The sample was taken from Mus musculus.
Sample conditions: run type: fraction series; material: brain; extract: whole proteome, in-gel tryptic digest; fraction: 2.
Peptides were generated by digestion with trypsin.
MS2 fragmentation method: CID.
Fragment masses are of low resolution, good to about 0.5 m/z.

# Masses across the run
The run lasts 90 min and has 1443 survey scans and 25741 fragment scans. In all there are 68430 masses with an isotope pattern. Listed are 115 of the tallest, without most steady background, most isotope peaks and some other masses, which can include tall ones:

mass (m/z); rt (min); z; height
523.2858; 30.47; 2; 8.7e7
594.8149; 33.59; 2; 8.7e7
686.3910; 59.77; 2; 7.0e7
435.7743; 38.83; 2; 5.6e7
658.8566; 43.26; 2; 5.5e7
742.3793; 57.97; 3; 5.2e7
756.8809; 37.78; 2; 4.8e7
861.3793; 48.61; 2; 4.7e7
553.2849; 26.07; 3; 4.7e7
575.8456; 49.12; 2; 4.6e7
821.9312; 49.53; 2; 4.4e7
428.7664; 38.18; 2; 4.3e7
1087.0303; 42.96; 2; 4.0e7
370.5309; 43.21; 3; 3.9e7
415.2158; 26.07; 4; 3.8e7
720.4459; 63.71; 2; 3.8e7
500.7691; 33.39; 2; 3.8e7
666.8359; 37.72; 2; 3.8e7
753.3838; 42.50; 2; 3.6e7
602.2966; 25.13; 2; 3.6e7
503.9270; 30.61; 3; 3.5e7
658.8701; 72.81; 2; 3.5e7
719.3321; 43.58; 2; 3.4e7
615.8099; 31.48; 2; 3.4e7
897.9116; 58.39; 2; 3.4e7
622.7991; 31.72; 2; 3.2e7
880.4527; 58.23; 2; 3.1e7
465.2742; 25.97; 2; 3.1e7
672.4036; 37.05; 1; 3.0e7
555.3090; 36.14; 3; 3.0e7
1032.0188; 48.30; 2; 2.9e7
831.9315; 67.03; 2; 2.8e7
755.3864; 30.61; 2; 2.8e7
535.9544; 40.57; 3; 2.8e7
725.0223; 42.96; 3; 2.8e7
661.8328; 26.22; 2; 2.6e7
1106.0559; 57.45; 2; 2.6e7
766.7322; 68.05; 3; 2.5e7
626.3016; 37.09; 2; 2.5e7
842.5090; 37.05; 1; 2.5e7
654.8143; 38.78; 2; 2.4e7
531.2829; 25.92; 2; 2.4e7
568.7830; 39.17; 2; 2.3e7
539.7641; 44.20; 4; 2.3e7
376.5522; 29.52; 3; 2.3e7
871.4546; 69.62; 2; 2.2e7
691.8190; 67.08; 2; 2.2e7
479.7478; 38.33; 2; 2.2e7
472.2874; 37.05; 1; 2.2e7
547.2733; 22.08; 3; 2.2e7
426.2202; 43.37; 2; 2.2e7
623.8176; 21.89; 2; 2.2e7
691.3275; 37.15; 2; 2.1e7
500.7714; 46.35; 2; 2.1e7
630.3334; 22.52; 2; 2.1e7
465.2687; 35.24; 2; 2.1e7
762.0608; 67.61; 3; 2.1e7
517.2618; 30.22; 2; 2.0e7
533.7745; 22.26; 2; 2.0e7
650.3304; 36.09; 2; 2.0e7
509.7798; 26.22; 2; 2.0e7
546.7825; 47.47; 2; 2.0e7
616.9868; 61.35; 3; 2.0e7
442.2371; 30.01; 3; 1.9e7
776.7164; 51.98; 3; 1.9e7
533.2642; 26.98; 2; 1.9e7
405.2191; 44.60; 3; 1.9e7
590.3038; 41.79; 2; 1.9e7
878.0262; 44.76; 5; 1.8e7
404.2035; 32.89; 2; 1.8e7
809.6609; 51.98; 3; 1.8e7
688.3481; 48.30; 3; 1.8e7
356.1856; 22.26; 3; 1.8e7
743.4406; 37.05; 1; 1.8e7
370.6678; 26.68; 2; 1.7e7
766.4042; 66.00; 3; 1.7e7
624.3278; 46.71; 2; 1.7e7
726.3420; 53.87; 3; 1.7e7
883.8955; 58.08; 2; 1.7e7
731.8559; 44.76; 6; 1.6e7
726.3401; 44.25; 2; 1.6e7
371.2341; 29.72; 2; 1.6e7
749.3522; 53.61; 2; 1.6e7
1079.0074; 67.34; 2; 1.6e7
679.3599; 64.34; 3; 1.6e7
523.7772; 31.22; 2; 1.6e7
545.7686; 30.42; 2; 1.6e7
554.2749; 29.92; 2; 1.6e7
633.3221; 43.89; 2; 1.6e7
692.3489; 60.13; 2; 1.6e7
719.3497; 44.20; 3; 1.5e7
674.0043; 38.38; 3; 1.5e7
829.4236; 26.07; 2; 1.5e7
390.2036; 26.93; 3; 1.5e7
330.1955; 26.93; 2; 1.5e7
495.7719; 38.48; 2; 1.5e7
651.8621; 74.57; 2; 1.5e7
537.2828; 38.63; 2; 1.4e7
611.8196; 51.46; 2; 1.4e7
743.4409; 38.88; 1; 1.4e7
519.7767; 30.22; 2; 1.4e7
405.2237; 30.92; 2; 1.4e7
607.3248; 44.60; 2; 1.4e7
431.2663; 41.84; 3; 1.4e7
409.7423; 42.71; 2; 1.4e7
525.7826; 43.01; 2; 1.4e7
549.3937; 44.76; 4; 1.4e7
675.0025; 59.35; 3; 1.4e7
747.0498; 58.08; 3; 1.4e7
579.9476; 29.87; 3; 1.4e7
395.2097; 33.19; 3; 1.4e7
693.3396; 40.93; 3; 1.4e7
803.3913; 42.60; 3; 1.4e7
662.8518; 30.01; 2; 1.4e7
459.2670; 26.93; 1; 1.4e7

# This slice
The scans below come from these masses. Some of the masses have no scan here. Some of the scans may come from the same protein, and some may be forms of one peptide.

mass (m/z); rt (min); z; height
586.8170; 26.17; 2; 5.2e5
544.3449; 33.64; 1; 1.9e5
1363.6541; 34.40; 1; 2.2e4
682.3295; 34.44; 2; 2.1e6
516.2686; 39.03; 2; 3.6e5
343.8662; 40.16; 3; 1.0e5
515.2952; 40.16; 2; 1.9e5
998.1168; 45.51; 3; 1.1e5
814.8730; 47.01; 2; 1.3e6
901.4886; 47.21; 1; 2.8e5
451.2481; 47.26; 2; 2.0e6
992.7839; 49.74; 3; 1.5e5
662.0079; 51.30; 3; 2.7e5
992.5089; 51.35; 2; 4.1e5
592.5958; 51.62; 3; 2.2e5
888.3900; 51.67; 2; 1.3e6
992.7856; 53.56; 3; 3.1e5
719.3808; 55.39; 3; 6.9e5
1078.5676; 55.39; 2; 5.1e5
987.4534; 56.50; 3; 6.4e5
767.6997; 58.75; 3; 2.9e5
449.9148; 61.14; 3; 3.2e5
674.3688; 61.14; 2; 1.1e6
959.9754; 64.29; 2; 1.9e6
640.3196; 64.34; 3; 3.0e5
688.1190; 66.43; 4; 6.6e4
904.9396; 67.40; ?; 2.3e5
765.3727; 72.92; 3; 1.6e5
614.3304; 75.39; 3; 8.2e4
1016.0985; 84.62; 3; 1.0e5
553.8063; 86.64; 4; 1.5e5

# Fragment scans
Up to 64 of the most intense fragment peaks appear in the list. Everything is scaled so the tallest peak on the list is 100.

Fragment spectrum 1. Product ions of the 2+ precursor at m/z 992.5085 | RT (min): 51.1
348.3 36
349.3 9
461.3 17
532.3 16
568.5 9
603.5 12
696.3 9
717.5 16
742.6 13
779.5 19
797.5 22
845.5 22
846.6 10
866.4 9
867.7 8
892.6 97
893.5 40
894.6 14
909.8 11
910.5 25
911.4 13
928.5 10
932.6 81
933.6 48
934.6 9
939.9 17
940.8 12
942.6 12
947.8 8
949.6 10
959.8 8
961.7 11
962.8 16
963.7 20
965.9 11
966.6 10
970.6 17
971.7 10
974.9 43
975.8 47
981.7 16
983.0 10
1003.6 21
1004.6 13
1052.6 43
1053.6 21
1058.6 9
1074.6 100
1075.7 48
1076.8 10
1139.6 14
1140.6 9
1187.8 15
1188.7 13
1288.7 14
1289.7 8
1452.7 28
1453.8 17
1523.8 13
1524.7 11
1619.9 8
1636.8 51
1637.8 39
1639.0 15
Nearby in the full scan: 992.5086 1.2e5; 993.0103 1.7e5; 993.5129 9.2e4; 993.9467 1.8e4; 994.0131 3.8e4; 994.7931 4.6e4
Candidate: (pyro)-QAAAAATQTIAASQNAAISNK, probability 99%
What each peak is:
348.3  y(3)
461.3  y(4)
532.3  y(5)
603.5  y(6)
696.3  b(8)
717.5  y(7)
779.5  b(9)-H2O
797.5  b(9)
845.5  y(8)
846.6  y(8) M+1
892.6  b(10)-H2O or y(19)-H2O++
910.5  b(10)
911.4  b(10) M+1
932.6  y(9)
933.6  y(9) M+1
981.7  b(11)
1003.6  y(10)
1004.6  y(10) M+1
1052.6  b(12)
1053.6  b(12) M+1
1074.6  y(11)
1075.7  y(11) M+1
1139.6  b(13)
1140.6  b(13) M+1
1187.8  y(12)
1188.7  y(12) M+1
1288.7  y(13)
1289.7  y(13) M+1
1452.7  b(16)
1453.8  b(16) M+1
1523.8  b(17)
1524.7  b(17) M+1
1619.9  b(18)-NH3
1636.8  b(18)
1637.8  b(18) M+1

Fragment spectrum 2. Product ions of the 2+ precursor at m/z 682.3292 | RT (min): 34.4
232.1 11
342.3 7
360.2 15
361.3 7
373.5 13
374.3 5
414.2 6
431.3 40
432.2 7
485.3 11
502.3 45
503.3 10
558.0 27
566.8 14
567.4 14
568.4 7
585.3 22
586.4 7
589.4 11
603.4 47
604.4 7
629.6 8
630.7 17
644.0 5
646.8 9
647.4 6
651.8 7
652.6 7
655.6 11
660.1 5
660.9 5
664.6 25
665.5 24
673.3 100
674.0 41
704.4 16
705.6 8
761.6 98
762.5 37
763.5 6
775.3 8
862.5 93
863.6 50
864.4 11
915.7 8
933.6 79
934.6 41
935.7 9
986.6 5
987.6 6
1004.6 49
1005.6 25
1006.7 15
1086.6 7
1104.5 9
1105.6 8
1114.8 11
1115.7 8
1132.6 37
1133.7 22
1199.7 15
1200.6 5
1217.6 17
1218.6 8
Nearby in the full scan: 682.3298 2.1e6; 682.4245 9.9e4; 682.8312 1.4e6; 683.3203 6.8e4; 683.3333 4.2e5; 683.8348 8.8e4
Candidate: AC(cam)QAATGDSELLK, probability 99%
What each peak is:
232.1  b(2)
342.3  b(3)-H2O
360.2  b(3)
373.5  y(3)
414.2  b(4)-NH3
431.3  b(4)
432.2  b(4) M+1
485.3  b(5)-NH3
502.3  b(5)
503.3  b(5) M+1
558.0  y(11)-H2O++
566.8  y(11)++
585.3  b(6)-H2O
589.4  y(5)
603.4  b(6)
604.4  b(6) M+1
673.3  precursor-H2O++
704.4  y(6)
705.6  y(6) M+1
761.6  y(7)
762.5  y(7) M+1
775.3  b(8)
862.5  y(8)
863.6  y(8) M+1
915.7  y(9)-H2O
933.6  y(9)
934.6  y(9) M+1
986.6  y(10)-H2O
987.6  y(10)-NH3
1004.6  y(10)
1005.6  y(10) M+1
1086.6  b(11)-H2O
1104.5  b(11)
1105.6  b(11) M+1
1132.6  y(11)
1133.7  y(11) M+1
1199.7  b(12)-H2O
1217.6  b(12)
1218.6  b(12) M+1

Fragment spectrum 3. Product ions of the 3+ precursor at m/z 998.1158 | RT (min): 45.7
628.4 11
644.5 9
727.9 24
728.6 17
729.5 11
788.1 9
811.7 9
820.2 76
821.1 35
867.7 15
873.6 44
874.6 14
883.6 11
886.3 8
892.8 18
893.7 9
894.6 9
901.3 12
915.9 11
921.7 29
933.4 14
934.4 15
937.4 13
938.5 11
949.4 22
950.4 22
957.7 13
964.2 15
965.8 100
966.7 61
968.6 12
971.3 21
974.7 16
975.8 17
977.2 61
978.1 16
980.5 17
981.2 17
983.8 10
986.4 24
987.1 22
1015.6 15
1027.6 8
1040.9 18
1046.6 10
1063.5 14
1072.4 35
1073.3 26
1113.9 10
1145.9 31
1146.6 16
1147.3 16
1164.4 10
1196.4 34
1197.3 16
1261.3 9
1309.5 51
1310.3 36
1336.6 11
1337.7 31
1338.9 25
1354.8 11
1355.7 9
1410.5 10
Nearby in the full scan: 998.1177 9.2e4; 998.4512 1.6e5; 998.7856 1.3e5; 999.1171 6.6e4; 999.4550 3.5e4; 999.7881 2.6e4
Candidate: SGSSGPETFNVGSM(ox)PSPQQQVM(ox)VGQMHR, probability 50%; or SGSSGPETFNVGSM(ox)PSPQQQVMVGQM(ox)HR, probability 40%
What each peak is (first sequence):
628.4  y(5)
820.2  y(14)++
937.4  y(16)++ or b(19)-H2O++
965.8  y(17)++
1063.5  b(11)
1072.4  y(19)++
1145.9  y(20)++
1196.4  y(21)++
1309.5  y(23)++
1337.7  y(24)++

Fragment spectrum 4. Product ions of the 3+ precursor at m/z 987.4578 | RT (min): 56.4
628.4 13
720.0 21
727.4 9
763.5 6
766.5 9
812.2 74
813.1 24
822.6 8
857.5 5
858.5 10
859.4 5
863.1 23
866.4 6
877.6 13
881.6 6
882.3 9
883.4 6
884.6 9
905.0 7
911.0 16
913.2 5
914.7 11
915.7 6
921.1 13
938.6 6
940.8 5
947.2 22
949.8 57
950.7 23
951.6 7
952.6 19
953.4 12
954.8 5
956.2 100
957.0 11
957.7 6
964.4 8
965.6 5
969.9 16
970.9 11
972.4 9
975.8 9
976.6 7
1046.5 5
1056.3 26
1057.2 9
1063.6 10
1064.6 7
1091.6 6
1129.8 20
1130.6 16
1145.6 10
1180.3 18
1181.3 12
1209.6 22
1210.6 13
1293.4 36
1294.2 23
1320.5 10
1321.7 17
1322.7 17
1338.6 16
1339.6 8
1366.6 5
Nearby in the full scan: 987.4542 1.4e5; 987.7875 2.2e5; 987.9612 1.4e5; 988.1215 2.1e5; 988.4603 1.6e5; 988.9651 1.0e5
Candidate: SGSSGPETFNVGSMPSPQQQVMVGQMHR, probability 99%
What each peak is:
628.4  y(5)
720.0  y(12)++
727.4  y(6)
763.5  y(13)++
812.2  y(14)++
858.5  y(7)
859.4  y(7) M+1
877.6  y(15)++
881.6  y(24)+++
921.1  y(16)++
938.6  b(19)++
949.8  y(17)++
964.4  b(10)
1046.5  b(11)-NH3
1056.3  y(19)++
1063.6  b(11)
1064.6  b(11) M+1
1129.8  y(20)++
1180.3  y(21)++
1293.4  y(23)++
1320.5  b(14)-H2O
1321.7  y(24)++
1338.6  b(14)
1339.6  b(14) M+1

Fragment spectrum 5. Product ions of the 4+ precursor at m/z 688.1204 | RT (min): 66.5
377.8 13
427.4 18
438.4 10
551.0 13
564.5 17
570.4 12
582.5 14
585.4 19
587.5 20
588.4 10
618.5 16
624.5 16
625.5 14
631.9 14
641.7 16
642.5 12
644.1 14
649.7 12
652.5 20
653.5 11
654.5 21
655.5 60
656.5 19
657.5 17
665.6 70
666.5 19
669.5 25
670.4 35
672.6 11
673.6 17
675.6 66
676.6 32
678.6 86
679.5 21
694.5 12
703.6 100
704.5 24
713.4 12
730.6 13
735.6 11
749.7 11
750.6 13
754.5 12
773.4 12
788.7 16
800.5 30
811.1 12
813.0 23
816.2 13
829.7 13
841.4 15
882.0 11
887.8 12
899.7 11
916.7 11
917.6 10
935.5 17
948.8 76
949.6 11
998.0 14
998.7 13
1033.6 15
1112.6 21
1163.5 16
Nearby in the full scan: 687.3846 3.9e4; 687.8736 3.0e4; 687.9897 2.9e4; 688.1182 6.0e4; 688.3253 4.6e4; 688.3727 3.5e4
Candidate: no confident match

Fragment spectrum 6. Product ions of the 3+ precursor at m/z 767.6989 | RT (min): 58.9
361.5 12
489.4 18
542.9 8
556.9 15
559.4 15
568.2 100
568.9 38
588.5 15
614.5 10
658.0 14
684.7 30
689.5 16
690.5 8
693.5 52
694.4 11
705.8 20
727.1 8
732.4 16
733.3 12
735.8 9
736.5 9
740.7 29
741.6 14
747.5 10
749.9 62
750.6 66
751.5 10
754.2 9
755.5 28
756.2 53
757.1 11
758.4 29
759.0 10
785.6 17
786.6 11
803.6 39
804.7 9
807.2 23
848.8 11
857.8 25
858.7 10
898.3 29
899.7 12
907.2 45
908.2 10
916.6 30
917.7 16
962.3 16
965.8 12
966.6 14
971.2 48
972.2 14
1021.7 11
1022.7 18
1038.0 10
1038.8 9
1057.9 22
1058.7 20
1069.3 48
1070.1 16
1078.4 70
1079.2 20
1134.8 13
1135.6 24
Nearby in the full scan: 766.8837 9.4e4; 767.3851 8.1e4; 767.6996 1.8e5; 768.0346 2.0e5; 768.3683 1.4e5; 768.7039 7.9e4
Candidate: AHEAC(cam)GPM(ox)EIDSALNTVQTLK, probability 99%
What each peak is:
361.5  y(3)
489.4  y(4)
556.9  b(10)++
588.5  y(5)
614.5  b(11)++
658.0  b(12)++
689.5  y(6)
690.5  y(6) M+1
693.5  b(13)++
749.9  b(14)++
803.6  y(7)
804.7  y(7) M+1
807.2  b(15)++
857.8  b(16)++
907.2  b(17)++
916.6  y(8)
917.7  y(8) M+1
971.2  b(18)++
1021.7  b(19)++
1069.3  b(20)-H2O++
1078.4  b(20)++

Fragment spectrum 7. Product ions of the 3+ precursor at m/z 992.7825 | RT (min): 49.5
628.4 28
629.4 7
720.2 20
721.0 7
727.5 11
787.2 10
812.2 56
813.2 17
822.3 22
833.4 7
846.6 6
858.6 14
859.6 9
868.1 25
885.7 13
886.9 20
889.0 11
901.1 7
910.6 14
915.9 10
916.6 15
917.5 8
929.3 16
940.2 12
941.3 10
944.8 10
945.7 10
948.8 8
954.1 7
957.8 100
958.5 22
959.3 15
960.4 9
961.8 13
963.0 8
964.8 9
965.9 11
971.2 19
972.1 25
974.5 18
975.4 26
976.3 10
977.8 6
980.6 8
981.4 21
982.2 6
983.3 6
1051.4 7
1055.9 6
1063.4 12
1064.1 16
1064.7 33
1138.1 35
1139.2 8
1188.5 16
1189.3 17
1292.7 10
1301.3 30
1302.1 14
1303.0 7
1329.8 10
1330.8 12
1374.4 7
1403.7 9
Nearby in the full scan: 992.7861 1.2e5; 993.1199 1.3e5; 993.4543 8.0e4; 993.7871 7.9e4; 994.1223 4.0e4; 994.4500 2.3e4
Relative to scan 4, this peptide measures about 15.97 Da heavier. Shared peaks include scan 4's y(5), y(6), y(7), y(12)++ and y(14)++. Shifted by that mass, divided by the ion's charge: scan 4's y(15)++ to 885.7, y(16)++ to 929.3, y(19)++ to 1064.1, y(21)++ to 1188.5, y(23)++ to 1301.3.
Candidate: SGSSGPETFNVGSM(ox)PSPQQQVMVGQMHR, probability 98%
What each peak is:
628.4  y(5)
629.4  y(5) M+1
720.2  y(12)++
727.5  y(6)
812.2  y(14)++
858.6  y(7)
859.6  y(7) M+1
868.1  y(23)+++
885.7  y(15)++
929.3  y(16)++
957.8  y(17)++ or y(8)
1064.1  y(19)++
1188.5  y(21)++
1301.3  y(23)++
1329.8  y(24)++

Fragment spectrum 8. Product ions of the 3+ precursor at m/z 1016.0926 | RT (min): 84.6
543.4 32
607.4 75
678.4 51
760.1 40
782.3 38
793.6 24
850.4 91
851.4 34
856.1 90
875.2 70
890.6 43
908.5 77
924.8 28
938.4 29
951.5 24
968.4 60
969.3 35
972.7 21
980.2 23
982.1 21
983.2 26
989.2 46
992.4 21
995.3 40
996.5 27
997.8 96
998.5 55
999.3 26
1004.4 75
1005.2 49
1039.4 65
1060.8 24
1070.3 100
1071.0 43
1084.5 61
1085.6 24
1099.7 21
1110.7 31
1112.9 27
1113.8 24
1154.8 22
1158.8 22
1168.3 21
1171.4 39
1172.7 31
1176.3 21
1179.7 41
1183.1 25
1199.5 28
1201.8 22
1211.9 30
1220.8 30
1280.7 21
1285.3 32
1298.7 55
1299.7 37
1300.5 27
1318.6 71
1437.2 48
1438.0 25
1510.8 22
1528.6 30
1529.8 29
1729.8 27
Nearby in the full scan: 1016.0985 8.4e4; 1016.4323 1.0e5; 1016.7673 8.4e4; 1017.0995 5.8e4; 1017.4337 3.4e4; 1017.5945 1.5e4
Candidate: YDQATDTIMC(cam)VTESIFSSM(ox)GDAGEM(ox)VR, probability 99%
What each peak is:
607.4  y(5)
678.4  y(6)
760.1  y(14)++
793.6  y(7)
850.4  y(8)
851.4  y(8) M+1
856.1  b(15)-H2O++
875.2  y(16)++
908.5  b(8)
924.8  y(17)++
938.4  b(16)++
982.1  b(17)++
1004.4  y(18)++
1039.4  b(9)
1070.3  y(19)++
1084.5  y(10)
1085.6  y(10) M+1
1168.3  y(21)-H2O++
1171.4  y(11)
1176.3  b(21)-H2O++
1199.5  b(10)
1211.9  b(22)-H2O++
1220.8  b(22)++
1280.7  b(11)-H2O
1285.3  y(23)++
1298.7  b(11)
1299.7  b(11) M+1
1318.6  y(12)
1510.8  b(13)-H2O
1528.6  b(13)
1529.8  b(13) M+1

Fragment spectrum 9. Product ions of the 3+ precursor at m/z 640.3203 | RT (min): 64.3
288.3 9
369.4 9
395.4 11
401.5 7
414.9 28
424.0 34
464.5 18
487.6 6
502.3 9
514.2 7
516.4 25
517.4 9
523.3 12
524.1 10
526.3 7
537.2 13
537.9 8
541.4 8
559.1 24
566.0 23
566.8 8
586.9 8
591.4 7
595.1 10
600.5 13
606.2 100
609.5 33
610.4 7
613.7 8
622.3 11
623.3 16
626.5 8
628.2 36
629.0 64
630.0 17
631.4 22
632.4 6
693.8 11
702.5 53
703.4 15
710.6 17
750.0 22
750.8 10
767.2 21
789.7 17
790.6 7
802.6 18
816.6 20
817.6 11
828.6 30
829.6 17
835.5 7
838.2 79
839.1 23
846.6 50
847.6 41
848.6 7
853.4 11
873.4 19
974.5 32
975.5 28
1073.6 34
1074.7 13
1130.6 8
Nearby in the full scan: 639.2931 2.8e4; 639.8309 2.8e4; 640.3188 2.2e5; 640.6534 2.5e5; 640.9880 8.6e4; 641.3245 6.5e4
Candidate: LLAALM(ox)DDDVGSGEDLLR, probability 99%
What each peak is:
288.3  y(2)
369.4  b(4)
395.4  y(7)++
401.5  y(3)
424.0  y(8)++
464.5  y(9)-H2O++ or b(5)-H2O
516.4  y(4)
517.4  y(4) M+1
566.0  b(11)++
600.5  b(12)-H2O++
609.5  b(12)++
629.0  b(13)-H2O++
702.5  y(6)
703.4  y(6) M+1
710.6  y(13)-H2O++
802.6  y(15)-H2O++
816.6  b(16)++
846.6  y(8)
974.5  b(9)
1073.6  b(10)
1074.7  b(10) M+1
1130.6  b(11)

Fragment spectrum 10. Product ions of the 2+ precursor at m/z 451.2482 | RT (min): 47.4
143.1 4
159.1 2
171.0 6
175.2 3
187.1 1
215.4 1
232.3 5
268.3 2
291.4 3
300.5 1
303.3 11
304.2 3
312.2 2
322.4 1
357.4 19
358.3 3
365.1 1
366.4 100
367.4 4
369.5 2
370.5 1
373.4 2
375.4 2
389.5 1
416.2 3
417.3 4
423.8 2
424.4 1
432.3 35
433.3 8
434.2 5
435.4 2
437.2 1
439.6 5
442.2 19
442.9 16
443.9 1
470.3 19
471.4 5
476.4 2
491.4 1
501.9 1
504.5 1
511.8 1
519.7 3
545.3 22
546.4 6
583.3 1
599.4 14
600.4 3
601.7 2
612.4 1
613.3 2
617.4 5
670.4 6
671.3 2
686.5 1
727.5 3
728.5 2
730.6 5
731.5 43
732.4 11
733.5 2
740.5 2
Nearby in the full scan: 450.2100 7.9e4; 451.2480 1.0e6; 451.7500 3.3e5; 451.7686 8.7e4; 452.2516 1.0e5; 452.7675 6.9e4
Candidate: GIWLEAGR, probability 99%
What each peak is:
143.1  a(2)
159.1  imm. W
171.0  b(2)
175.2  y(1)
232.3  y(2)
303.3  y(3)
357.4  b(3) or y(6)-H2O++
366.4  y(6)++
432.3  y(4)
433.3  y(4) M+1
442.2  precursor-H2O++
470.3  b(4)
471.4  b(4) M+1
545.3  y(5)
546.4  y(5) M+1
599.4  b(5)
600.4  b(5) M+1
670.4  b(6)
671.3  b(6) M+1
727.5  b(7)
728.5  b(7) M+1
731.5  y(6)
732.4  y(6) M+1

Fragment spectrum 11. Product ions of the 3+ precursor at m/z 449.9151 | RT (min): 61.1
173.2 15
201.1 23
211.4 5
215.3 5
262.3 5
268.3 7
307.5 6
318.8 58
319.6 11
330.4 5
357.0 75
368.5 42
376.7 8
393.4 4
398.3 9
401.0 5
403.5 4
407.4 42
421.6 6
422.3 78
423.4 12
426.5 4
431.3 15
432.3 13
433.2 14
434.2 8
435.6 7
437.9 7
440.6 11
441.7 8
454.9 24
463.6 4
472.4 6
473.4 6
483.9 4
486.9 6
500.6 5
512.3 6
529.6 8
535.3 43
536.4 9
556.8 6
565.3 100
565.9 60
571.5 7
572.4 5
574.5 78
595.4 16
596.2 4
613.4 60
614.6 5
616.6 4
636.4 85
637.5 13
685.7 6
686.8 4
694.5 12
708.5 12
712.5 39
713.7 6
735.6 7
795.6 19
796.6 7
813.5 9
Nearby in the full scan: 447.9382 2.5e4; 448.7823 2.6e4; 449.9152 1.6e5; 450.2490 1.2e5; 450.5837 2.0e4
Candidate: TVGELLVTIC(cam)SR, probability 99%
What each peak is:
173.2  a(2)
201.1  b(2)
262.3  y(2)
318.8  y(5)++
357.0  b(7)++
368.5  y(6)++
398.3  b(8)-H2O++
407.4  b(8)++
422.3  y(3)
423.4  y(3) M+1
454.9  b(9)-H2O++
535.3  y(4)
536.4  y(4) M+1
574.5  y(10)++
595.4  b(6)-H2O
596.2  b(6)-H2O M+1
613.4  b(6)
614.6  b(6) M+1
636.4  y(5)
637.5  y(5) M+1
712.5  b(7)
713.7  b(7) M+1
813.5  b(8)

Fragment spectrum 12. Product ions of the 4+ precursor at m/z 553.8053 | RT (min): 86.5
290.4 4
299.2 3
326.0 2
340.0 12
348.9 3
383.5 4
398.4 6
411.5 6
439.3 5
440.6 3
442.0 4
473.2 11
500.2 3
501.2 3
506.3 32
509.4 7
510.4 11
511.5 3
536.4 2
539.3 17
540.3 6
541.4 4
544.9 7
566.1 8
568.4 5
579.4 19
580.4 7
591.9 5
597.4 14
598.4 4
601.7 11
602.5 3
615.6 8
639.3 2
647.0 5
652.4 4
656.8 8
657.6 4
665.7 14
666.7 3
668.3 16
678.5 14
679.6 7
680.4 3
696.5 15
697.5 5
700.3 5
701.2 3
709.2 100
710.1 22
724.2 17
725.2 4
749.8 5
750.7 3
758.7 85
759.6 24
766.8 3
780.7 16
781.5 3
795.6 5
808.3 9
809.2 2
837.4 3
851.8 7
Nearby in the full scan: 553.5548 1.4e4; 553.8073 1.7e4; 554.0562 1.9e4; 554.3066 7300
Candidate: (pyro)-QVSAAASVVSQALHDLLQHVR, probability 90%
What each peak is:
473.2  y(12)+++
506.3  b(11)++ or y(13)+++
539.3  y(4)
540.3  y(4) M+1
601.7  y(10)++
652.4  y(5)
665.7  y(11)++
668.3  y(19)+++
709.2  y(12)++
724.2  b(15)++
758.7  y(13)++
808.3  y(14)++

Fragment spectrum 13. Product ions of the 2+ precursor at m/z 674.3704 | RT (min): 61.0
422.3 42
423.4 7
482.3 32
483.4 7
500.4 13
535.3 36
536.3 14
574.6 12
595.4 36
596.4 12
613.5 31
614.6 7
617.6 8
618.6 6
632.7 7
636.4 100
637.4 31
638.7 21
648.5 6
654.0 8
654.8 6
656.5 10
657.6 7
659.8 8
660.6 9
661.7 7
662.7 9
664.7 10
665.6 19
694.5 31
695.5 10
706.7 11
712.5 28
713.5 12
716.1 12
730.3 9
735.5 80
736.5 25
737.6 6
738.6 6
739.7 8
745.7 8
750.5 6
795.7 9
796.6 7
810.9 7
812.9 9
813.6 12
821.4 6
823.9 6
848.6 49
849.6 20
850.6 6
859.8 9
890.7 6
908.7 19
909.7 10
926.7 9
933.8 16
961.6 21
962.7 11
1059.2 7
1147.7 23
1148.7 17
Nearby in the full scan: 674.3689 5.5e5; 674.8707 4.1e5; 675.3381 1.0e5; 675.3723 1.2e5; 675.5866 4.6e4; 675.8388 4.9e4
The same neutral mass as scan 11, in a different charge state and at about the same time. The peaks in common include scan 11's b(6), b(7), b(8), y(3), y(4), y(5) and y(10)++.
Candidate: TVGELLVTIC(cam)SR, probability 99%
What each peak is:
422.3  y(3)
423.4  y(3) M+1
482.3  b(5)-H2O
500.4  b(5)
535.3  y(4)
536.3  y(4) M+1
574.6  y(10)++
595.4  b(6)-H2O
596.4  b(6)-H2O M+1
613.5  b(6)
614.6  b(6) M+1
636.4  y(5)
637.4  y(5) M+1
665.6  precursor-H2O++
694.5  b(7)-H2O
695.5  b(7)-H2O M+1
712.5  b(7)
713.5  b(7) M+1
735.5  y(6)
736.5  y(6) M+1
795.7  b(8)-H2O
813.6  b(8)
848.6  y(7)
849.6  y(7) M+1
908.7  b(9)-H2O
909.7  b(9)-H2O M+1
926.7  b(9)
961.6  y(8)
962.7  y(8) M+1
1147.7  y(10)
1148.7  y(10) M+1

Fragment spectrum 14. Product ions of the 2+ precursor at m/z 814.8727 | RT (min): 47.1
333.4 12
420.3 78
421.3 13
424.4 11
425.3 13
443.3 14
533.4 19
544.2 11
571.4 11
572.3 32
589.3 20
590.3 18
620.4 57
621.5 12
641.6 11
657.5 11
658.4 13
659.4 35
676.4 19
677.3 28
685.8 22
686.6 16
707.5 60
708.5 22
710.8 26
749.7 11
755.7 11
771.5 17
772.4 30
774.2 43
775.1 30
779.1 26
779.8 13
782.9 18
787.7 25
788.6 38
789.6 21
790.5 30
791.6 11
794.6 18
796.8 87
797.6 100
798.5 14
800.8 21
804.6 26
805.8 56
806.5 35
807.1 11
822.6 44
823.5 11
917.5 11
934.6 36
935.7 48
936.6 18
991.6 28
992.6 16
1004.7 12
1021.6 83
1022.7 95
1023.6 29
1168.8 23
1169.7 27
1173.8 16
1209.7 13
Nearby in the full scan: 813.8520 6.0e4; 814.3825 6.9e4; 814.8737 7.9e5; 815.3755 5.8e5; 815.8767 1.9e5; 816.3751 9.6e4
Candidate: none found

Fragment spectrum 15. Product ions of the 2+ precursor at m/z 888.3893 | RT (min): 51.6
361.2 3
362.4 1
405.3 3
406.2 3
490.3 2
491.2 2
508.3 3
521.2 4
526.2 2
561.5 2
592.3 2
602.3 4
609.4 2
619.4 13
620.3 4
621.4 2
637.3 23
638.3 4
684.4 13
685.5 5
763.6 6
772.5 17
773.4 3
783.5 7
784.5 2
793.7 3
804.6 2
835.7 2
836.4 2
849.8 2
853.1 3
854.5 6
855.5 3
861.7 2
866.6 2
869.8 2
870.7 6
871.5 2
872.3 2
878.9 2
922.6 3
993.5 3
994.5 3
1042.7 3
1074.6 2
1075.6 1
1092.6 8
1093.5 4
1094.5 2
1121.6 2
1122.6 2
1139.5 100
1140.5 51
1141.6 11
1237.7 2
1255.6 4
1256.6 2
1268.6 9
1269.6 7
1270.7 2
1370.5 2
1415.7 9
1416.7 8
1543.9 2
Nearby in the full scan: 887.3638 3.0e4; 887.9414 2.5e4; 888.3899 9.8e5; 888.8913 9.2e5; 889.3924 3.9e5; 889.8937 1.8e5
Candidate: TMQFEPSTAVYDAC(cam)R, probability 99%
What each peak is:
361.2  b(3)
406.2  y(3)
490.3  b(4)-H2O
508.3  b(4)
521.2  y(4)
619.4  b(5)-H2O
637.3  b(5)
638.3  b(5) M+1
684.4  y(5)
685.5  y(5) M+1
772.5  y(13)++
783.5  y(6)
784.5  y(6) M+1
836.4  y(7)-H2O
854.5  y(7)
855.5  y(7) M+1
993.5  b(9)
1074.6  b(10)-H2O
1092.6  b(10)
1093.5  b(10) M+1
1139.5  y(10)
1140.5  y(10) M+1
1237.7  b(11)-H2O
1255.6  b(11)
1256.6  b(11) M+1
1268.6  y(11)
1269.6  y(11) M+1
1370.5  b(12)
1415.7  y(12)
1416.7  y(12) M+1

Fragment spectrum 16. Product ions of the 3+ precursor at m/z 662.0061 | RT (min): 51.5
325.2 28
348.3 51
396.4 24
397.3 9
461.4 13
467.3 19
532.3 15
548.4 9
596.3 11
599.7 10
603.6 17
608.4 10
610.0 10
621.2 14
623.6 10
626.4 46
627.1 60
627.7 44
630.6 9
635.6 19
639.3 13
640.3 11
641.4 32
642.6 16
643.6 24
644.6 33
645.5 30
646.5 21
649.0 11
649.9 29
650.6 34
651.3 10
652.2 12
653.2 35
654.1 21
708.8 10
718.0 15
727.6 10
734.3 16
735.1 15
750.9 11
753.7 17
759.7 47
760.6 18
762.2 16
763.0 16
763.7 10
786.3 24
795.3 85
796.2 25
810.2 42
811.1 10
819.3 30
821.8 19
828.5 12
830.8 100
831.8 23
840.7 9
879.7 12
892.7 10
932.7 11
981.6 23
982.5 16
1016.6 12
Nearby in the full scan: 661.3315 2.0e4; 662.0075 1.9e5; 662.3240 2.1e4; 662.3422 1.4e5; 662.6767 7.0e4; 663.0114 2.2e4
The same neutral mass as scan 1, in a different charge state and at about the same time. Shared peaks include scan 1's b(11), y(3), y(4), y(5), y(6) and y(9).
Candidate: (pyro)-QAAAAATQTIAASQNAAISNK, probability 99%
What each peak is:
325.2  b(4)
348.3  y(3)
396.4  b(5)
461.4  y(4)
467.3  b(6)
532.3  y(5)
603.6  y(6)
759.7  y(15)++
795.3  y(16)++
810.2  b(18)-H2O++
819.3  b(18)++
830.8  y(17)++
932.7  y(9)
981.6  b(11)
982.5  b(11) M+1

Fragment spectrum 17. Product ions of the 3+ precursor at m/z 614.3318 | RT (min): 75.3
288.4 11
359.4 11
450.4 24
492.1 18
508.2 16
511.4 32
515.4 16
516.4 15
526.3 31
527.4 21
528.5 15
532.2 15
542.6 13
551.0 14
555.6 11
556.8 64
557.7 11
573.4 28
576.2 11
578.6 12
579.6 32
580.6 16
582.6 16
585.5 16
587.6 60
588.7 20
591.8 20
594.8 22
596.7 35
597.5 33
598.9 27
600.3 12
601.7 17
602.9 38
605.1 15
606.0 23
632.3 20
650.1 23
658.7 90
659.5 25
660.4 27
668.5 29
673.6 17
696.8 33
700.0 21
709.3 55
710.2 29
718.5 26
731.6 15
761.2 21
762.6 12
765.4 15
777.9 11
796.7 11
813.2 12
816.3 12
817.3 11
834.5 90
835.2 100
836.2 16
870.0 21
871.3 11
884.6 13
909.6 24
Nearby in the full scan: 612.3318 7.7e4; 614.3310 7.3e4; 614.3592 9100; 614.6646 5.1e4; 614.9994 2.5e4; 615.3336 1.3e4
Candidate: (pyro)-QTVLTAAGSIGQASGDLLR, probability 98%
What each peak is:
288.4  y(2)
492.1  b(11)++
515.4  y(10)++
526.3  b(5)
573.4  y(5)
587.6  y(12)++
658.7  y(14)++
660.4  y(6)
668.5  b(7)
709.3  y(15)++
731.6  y(7)

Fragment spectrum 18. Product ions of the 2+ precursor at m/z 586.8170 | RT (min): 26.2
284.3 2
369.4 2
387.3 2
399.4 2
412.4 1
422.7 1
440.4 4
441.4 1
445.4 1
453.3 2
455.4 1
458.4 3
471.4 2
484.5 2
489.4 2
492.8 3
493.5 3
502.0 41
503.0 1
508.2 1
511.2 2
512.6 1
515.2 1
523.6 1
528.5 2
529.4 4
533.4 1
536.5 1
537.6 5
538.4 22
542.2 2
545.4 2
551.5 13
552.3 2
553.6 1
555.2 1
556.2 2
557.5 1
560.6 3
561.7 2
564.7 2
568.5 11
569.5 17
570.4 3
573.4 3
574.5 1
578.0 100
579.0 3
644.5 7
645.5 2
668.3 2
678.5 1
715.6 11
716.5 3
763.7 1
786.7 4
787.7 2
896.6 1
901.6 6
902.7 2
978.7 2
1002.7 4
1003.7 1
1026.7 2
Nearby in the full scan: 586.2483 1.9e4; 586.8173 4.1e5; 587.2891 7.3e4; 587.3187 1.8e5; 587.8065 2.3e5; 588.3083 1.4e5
Candidate: VATN(deam)AAAQNAIK, probability 98%
What each peak is:
440.4  b(5)-H2O
458.4  b(5)
502.0  y(10)++
529.4  b(6)
537.6  y(11)++
573.4  y(5)
574.5  y(5) M+1
578.0  precursor-H2O++
644.5  y(6)
645.5  y(6) M+1
715.6  y(7)
716.5  y(7) M+1
786.7  y(8)
787.7  y(8) M+1
901.6  y(9)
902.7  y(9) M+1
1002.7  y(10)
1003.7  y(10) M+1

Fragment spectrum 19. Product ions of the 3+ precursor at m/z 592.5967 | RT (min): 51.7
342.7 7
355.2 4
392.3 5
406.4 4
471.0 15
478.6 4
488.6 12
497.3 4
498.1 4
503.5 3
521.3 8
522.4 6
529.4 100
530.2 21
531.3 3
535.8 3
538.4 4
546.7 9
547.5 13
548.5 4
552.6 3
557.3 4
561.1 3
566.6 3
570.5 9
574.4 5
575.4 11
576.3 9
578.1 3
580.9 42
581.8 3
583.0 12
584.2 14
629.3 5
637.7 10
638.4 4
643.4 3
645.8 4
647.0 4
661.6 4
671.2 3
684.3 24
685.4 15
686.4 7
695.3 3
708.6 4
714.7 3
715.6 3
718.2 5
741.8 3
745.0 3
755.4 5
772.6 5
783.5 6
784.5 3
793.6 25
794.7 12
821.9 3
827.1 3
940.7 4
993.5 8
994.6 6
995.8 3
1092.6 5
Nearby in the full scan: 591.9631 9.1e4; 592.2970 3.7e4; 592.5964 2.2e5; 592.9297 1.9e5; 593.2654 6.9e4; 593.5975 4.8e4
The same neutral mass as scan 15, at another charge and at about the same time. Shared peaks include that scan's b(9), b(10), y(3), y(4), y(5), y(6) and y(13)++.
Candidate: TMQFEPSTAVYDAC(cam)R, probability 90%
What each peak is:
406.4  y(3)
488.6  b(9)-H2O++
497.3  b(9)++
521.3  y(4)
546.7  b(10)++
570.5  y(10)++
684.3  y(5)
708.6  y(12)++
772.6  y(13)++
783.5  y(6)
784.5  y(6) M+1
993.5  b(9)
994.6  b(9) M+1
1092.6  b(10)

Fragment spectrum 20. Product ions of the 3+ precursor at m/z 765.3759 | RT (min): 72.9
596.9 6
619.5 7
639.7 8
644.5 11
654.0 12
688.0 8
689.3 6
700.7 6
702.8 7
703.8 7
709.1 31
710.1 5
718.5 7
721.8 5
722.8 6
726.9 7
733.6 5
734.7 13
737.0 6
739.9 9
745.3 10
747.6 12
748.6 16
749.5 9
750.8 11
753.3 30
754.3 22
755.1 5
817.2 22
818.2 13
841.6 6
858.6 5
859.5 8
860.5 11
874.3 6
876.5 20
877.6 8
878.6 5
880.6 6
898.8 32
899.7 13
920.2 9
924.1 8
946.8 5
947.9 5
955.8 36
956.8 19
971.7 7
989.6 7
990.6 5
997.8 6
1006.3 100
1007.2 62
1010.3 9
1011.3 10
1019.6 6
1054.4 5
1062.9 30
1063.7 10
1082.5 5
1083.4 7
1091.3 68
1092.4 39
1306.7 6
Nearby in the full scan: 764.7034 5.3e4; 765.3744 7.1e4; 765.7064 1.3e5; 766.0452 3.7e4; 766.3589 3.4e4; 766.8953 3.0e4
Candidate: unassigned

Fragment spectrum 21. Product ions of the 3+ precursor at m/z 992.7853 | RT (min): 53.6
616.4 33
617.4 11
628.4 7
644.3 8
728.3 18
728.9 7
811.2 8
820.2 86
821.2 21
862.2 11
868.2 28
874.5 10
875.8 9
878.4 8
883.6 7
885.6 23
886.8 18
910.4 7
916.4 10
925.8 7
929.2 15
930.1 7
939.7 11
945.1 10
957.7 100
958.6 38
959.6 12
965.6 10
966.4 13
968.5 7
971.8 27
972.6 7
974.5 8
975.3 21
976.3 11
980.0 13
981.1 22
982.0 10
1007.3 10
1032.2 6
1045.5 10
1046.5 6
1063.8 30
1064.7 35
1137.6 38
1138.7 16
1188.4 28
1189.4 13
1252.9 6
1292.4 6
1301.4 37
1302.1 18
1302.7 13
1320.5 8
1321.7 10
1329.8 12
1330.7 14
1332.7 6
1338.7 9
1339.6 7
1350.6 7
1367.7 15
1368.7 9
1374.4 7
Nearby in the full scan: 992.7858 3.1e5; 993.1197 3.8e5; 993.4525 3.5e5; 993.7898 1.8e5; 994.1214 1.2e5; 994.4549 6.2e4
Candidate: SGSSGPETFNVGSMPSPQQQVM(ox)VGQMHR, probability 45%; or SGSSGPETFNVGSMPSPQQQVMVGQM(ox)HR, probability 45%
What each peak is (first sequence):
628.4  y(5)
820.2  y(14)++
874.5  y(7) or b(18)++
885.6  y(15)++
957.7  y(17)++
1007.3  y(18)++
1045.5  b(11)-H2O
1137.6  y(20)++
1188.4  y(21)++
1252.9  y(22)++
1301.4  y(23)++
1329.8  y(24)++
1338.7  b(14)

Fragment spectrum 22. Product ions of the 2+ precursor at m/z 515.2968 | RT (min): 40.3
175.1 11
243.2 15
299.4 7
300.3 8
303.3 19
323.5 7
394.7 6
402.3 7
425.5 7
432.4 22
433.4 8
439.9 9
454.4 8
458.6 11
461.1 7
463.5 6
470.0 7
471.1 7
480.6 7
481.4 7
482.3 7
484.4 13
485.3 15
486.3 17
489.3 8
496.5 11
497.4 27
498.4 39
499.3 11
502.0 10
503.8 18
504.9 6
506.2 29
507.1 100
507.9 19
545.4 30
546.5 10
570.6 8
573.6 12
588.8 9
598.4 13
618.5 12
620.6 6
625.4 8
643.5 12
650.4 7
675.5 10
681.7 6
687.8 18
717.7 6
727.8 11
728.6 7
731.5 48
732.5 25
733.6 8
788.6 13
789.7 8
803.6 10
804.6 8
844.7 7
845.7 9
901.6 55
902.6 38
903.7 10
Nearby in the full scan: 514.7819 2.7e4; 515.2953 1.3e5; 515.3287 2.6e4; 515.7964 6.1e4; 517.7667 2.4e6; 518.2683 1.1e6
Against scan 10, the neutral mass is about 128.10 Da heavier. Recurring here: scan 10's y(1), y(3), y(4), y(5) and y(6). Shifted by that mass: that scan's b(2) to 299.4 (b(3) here), b(4) to 598.4 (b(5) here).
Candidate: KGIWLEAGR, probability 99%
What each peak is:
175.1  y(1)
299.4  b(3)
303.3  y(3)
432.4  y(4)
433.4  y(4) M+1
485.3  b(4)
506.2  precursor-H2O++
545.4  y(5)
546.5  y(5) M+1
598.4  b(5)
731.5  y(6)
732.5  y(6) M+1
844.7  y(7)
901.6  y(8)
902.6  y(8) M+1

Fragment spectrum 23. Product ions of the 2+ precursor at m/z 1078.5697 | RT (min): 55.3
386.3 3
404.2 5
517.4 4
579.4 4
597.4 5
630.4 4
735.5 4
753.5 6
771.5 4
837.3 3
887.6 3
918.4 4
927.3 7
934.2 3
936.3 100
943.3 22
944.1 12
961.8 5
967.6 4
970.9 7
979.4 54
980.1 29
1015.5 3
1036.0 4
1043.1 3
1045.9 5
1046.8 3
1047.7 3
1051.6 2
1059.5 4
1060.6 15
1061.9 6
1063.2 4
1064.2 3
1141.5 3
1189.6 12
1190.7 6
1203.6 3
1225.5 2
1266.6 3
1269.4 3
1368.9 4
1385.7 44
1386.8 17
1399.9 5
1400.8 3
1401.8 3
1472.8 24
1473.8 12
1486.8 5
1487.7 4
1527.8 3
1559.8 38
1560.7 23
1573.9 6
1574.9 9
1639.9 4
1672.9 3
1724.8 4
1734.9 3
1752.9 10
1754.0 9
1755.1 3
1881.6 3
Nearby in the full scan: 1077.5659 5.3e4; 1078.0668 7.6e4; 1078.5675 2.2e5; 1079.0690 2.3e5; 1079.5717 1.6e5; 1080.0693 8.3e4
Candidate: VVSPTISSPVC(pam)QEQLIEAGK, probability 90%
What each peak is:
386.3  y(4)-H2O
404.2  y(4)
517.4  y(5)
579.4  b(6)-H2O
597.4  b(6)
630.4  y(6)
753.5  b(8)-H2O
771.5  b(8)
936.3  y(17)++
967.6  b(10)
979.4  y(18)++
1015.5  y(9)
1141.5  b(11)
1189.6  y(10)
1190.7  y(10) M+1
1385.7  y(12)
1386.8  y(12) M+1
1472.8  y(13)
1473.8  y(13) M+1
1559.8  y(14)
1560.7  y(14) M+1
1639.9  b(15)
1672.9  y(15)
1734.9  b(16)-H2O
1752.9  b(16)
1754.0  b(16) M+1

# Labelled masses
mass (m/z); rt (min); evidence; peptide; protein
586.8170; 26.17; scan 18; VATN(deam)AAAQNAIK; Tln2
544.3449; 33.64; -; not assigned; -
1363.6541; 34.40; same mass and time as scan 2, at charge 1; AC(cam)QAATGDSELLK; a variant or close relative of Tln2
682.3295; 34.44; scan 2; AC(cam)QAATGDSELLK; a variant or close relative of Tln2
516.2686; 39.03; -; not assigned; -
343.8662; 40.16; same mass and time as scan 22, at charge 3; KGIWLEAGR; Tln2
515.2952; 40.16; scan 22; KGIWLEAGR; Tln2
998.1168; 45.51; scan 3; SGSSGPETFNVGSM(ox)PSPQQQVM(ox)VGQMHR (site uncertain); Tln2
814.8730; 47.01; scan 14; not assigned; -
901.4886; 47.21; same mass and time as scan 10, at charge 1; GIWLEAGR; Tln2
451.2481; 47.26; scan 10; GIWLEAGR; Tln2
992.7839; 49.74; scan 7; SGSSGPETFNVGSM(ox)PSPQQQVMVGQMHR; Tln2
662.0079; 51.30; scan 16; (pyro)-QAAAAATQTIAASQNAAISNK; Tln2
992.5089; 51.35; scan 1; (pyro)-QAAAAATQTIAASQNAAISNK; Tln2
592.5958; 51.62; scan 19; TMQFEPSTAVYDAC(cam)R; Tln2
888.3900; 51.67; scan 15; TMQFEPSTAVYDAC(cam)R; Tln2
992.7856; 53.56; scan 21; SGSSGPETFNVGSMPSPQQQVM(ox)VGQMHR (site uncertain); Tln2
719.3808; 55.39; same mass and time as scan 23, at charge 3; VVSPTISSPVC(pam)QEQLIEAGK; Tln2
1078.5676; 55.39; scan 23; VVSPTISSPVC(pam)QEQLIEAGK; Tln2
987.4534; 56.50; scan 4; SGSSGPETFNVGSMPSPQQQVMVGQMHR; Tln2
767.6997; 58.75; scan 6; AHEAC(cam)GPM(ox)EIDSALNTVQTLK; Tln2
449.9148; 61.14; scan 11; TVGELLVTIC(cam)SR; Tln2
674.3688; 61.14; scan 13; TVGELLVTIC(cam)SR; Tln2
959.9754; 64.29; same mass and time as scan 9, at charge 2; LLAALM(ox)DDDVGSGEDLLR; Tln2
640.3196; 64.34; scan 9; LLAALM(ox)DDDVGSGEDLLR; Tln2
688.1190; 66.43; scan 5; not assigned; -
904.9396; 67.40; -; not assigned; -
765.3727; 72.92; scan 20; not assigned; -
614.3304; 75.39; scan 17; (pyro)-QTVLTAAGSIGQASGDLLR; Tln2
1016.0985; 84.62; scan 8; YDQATDTIMC(cam)VTESIFSSM(ox)GDAGEM(ox)VR; Tln2
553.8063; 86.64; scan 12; (pyro)-QVSAAASVVSQALHDLLQHVR; Tln2

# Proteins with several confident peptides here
- Scans 1, 2, 3, 4, 6, 7, 8, 9, 10, 11, 12, 13, 15, 16, 17, 18, 19, 21, 22 and 23: 14 peptides of Talin-2 (Tln2, Q71LX4) or of its close relatives.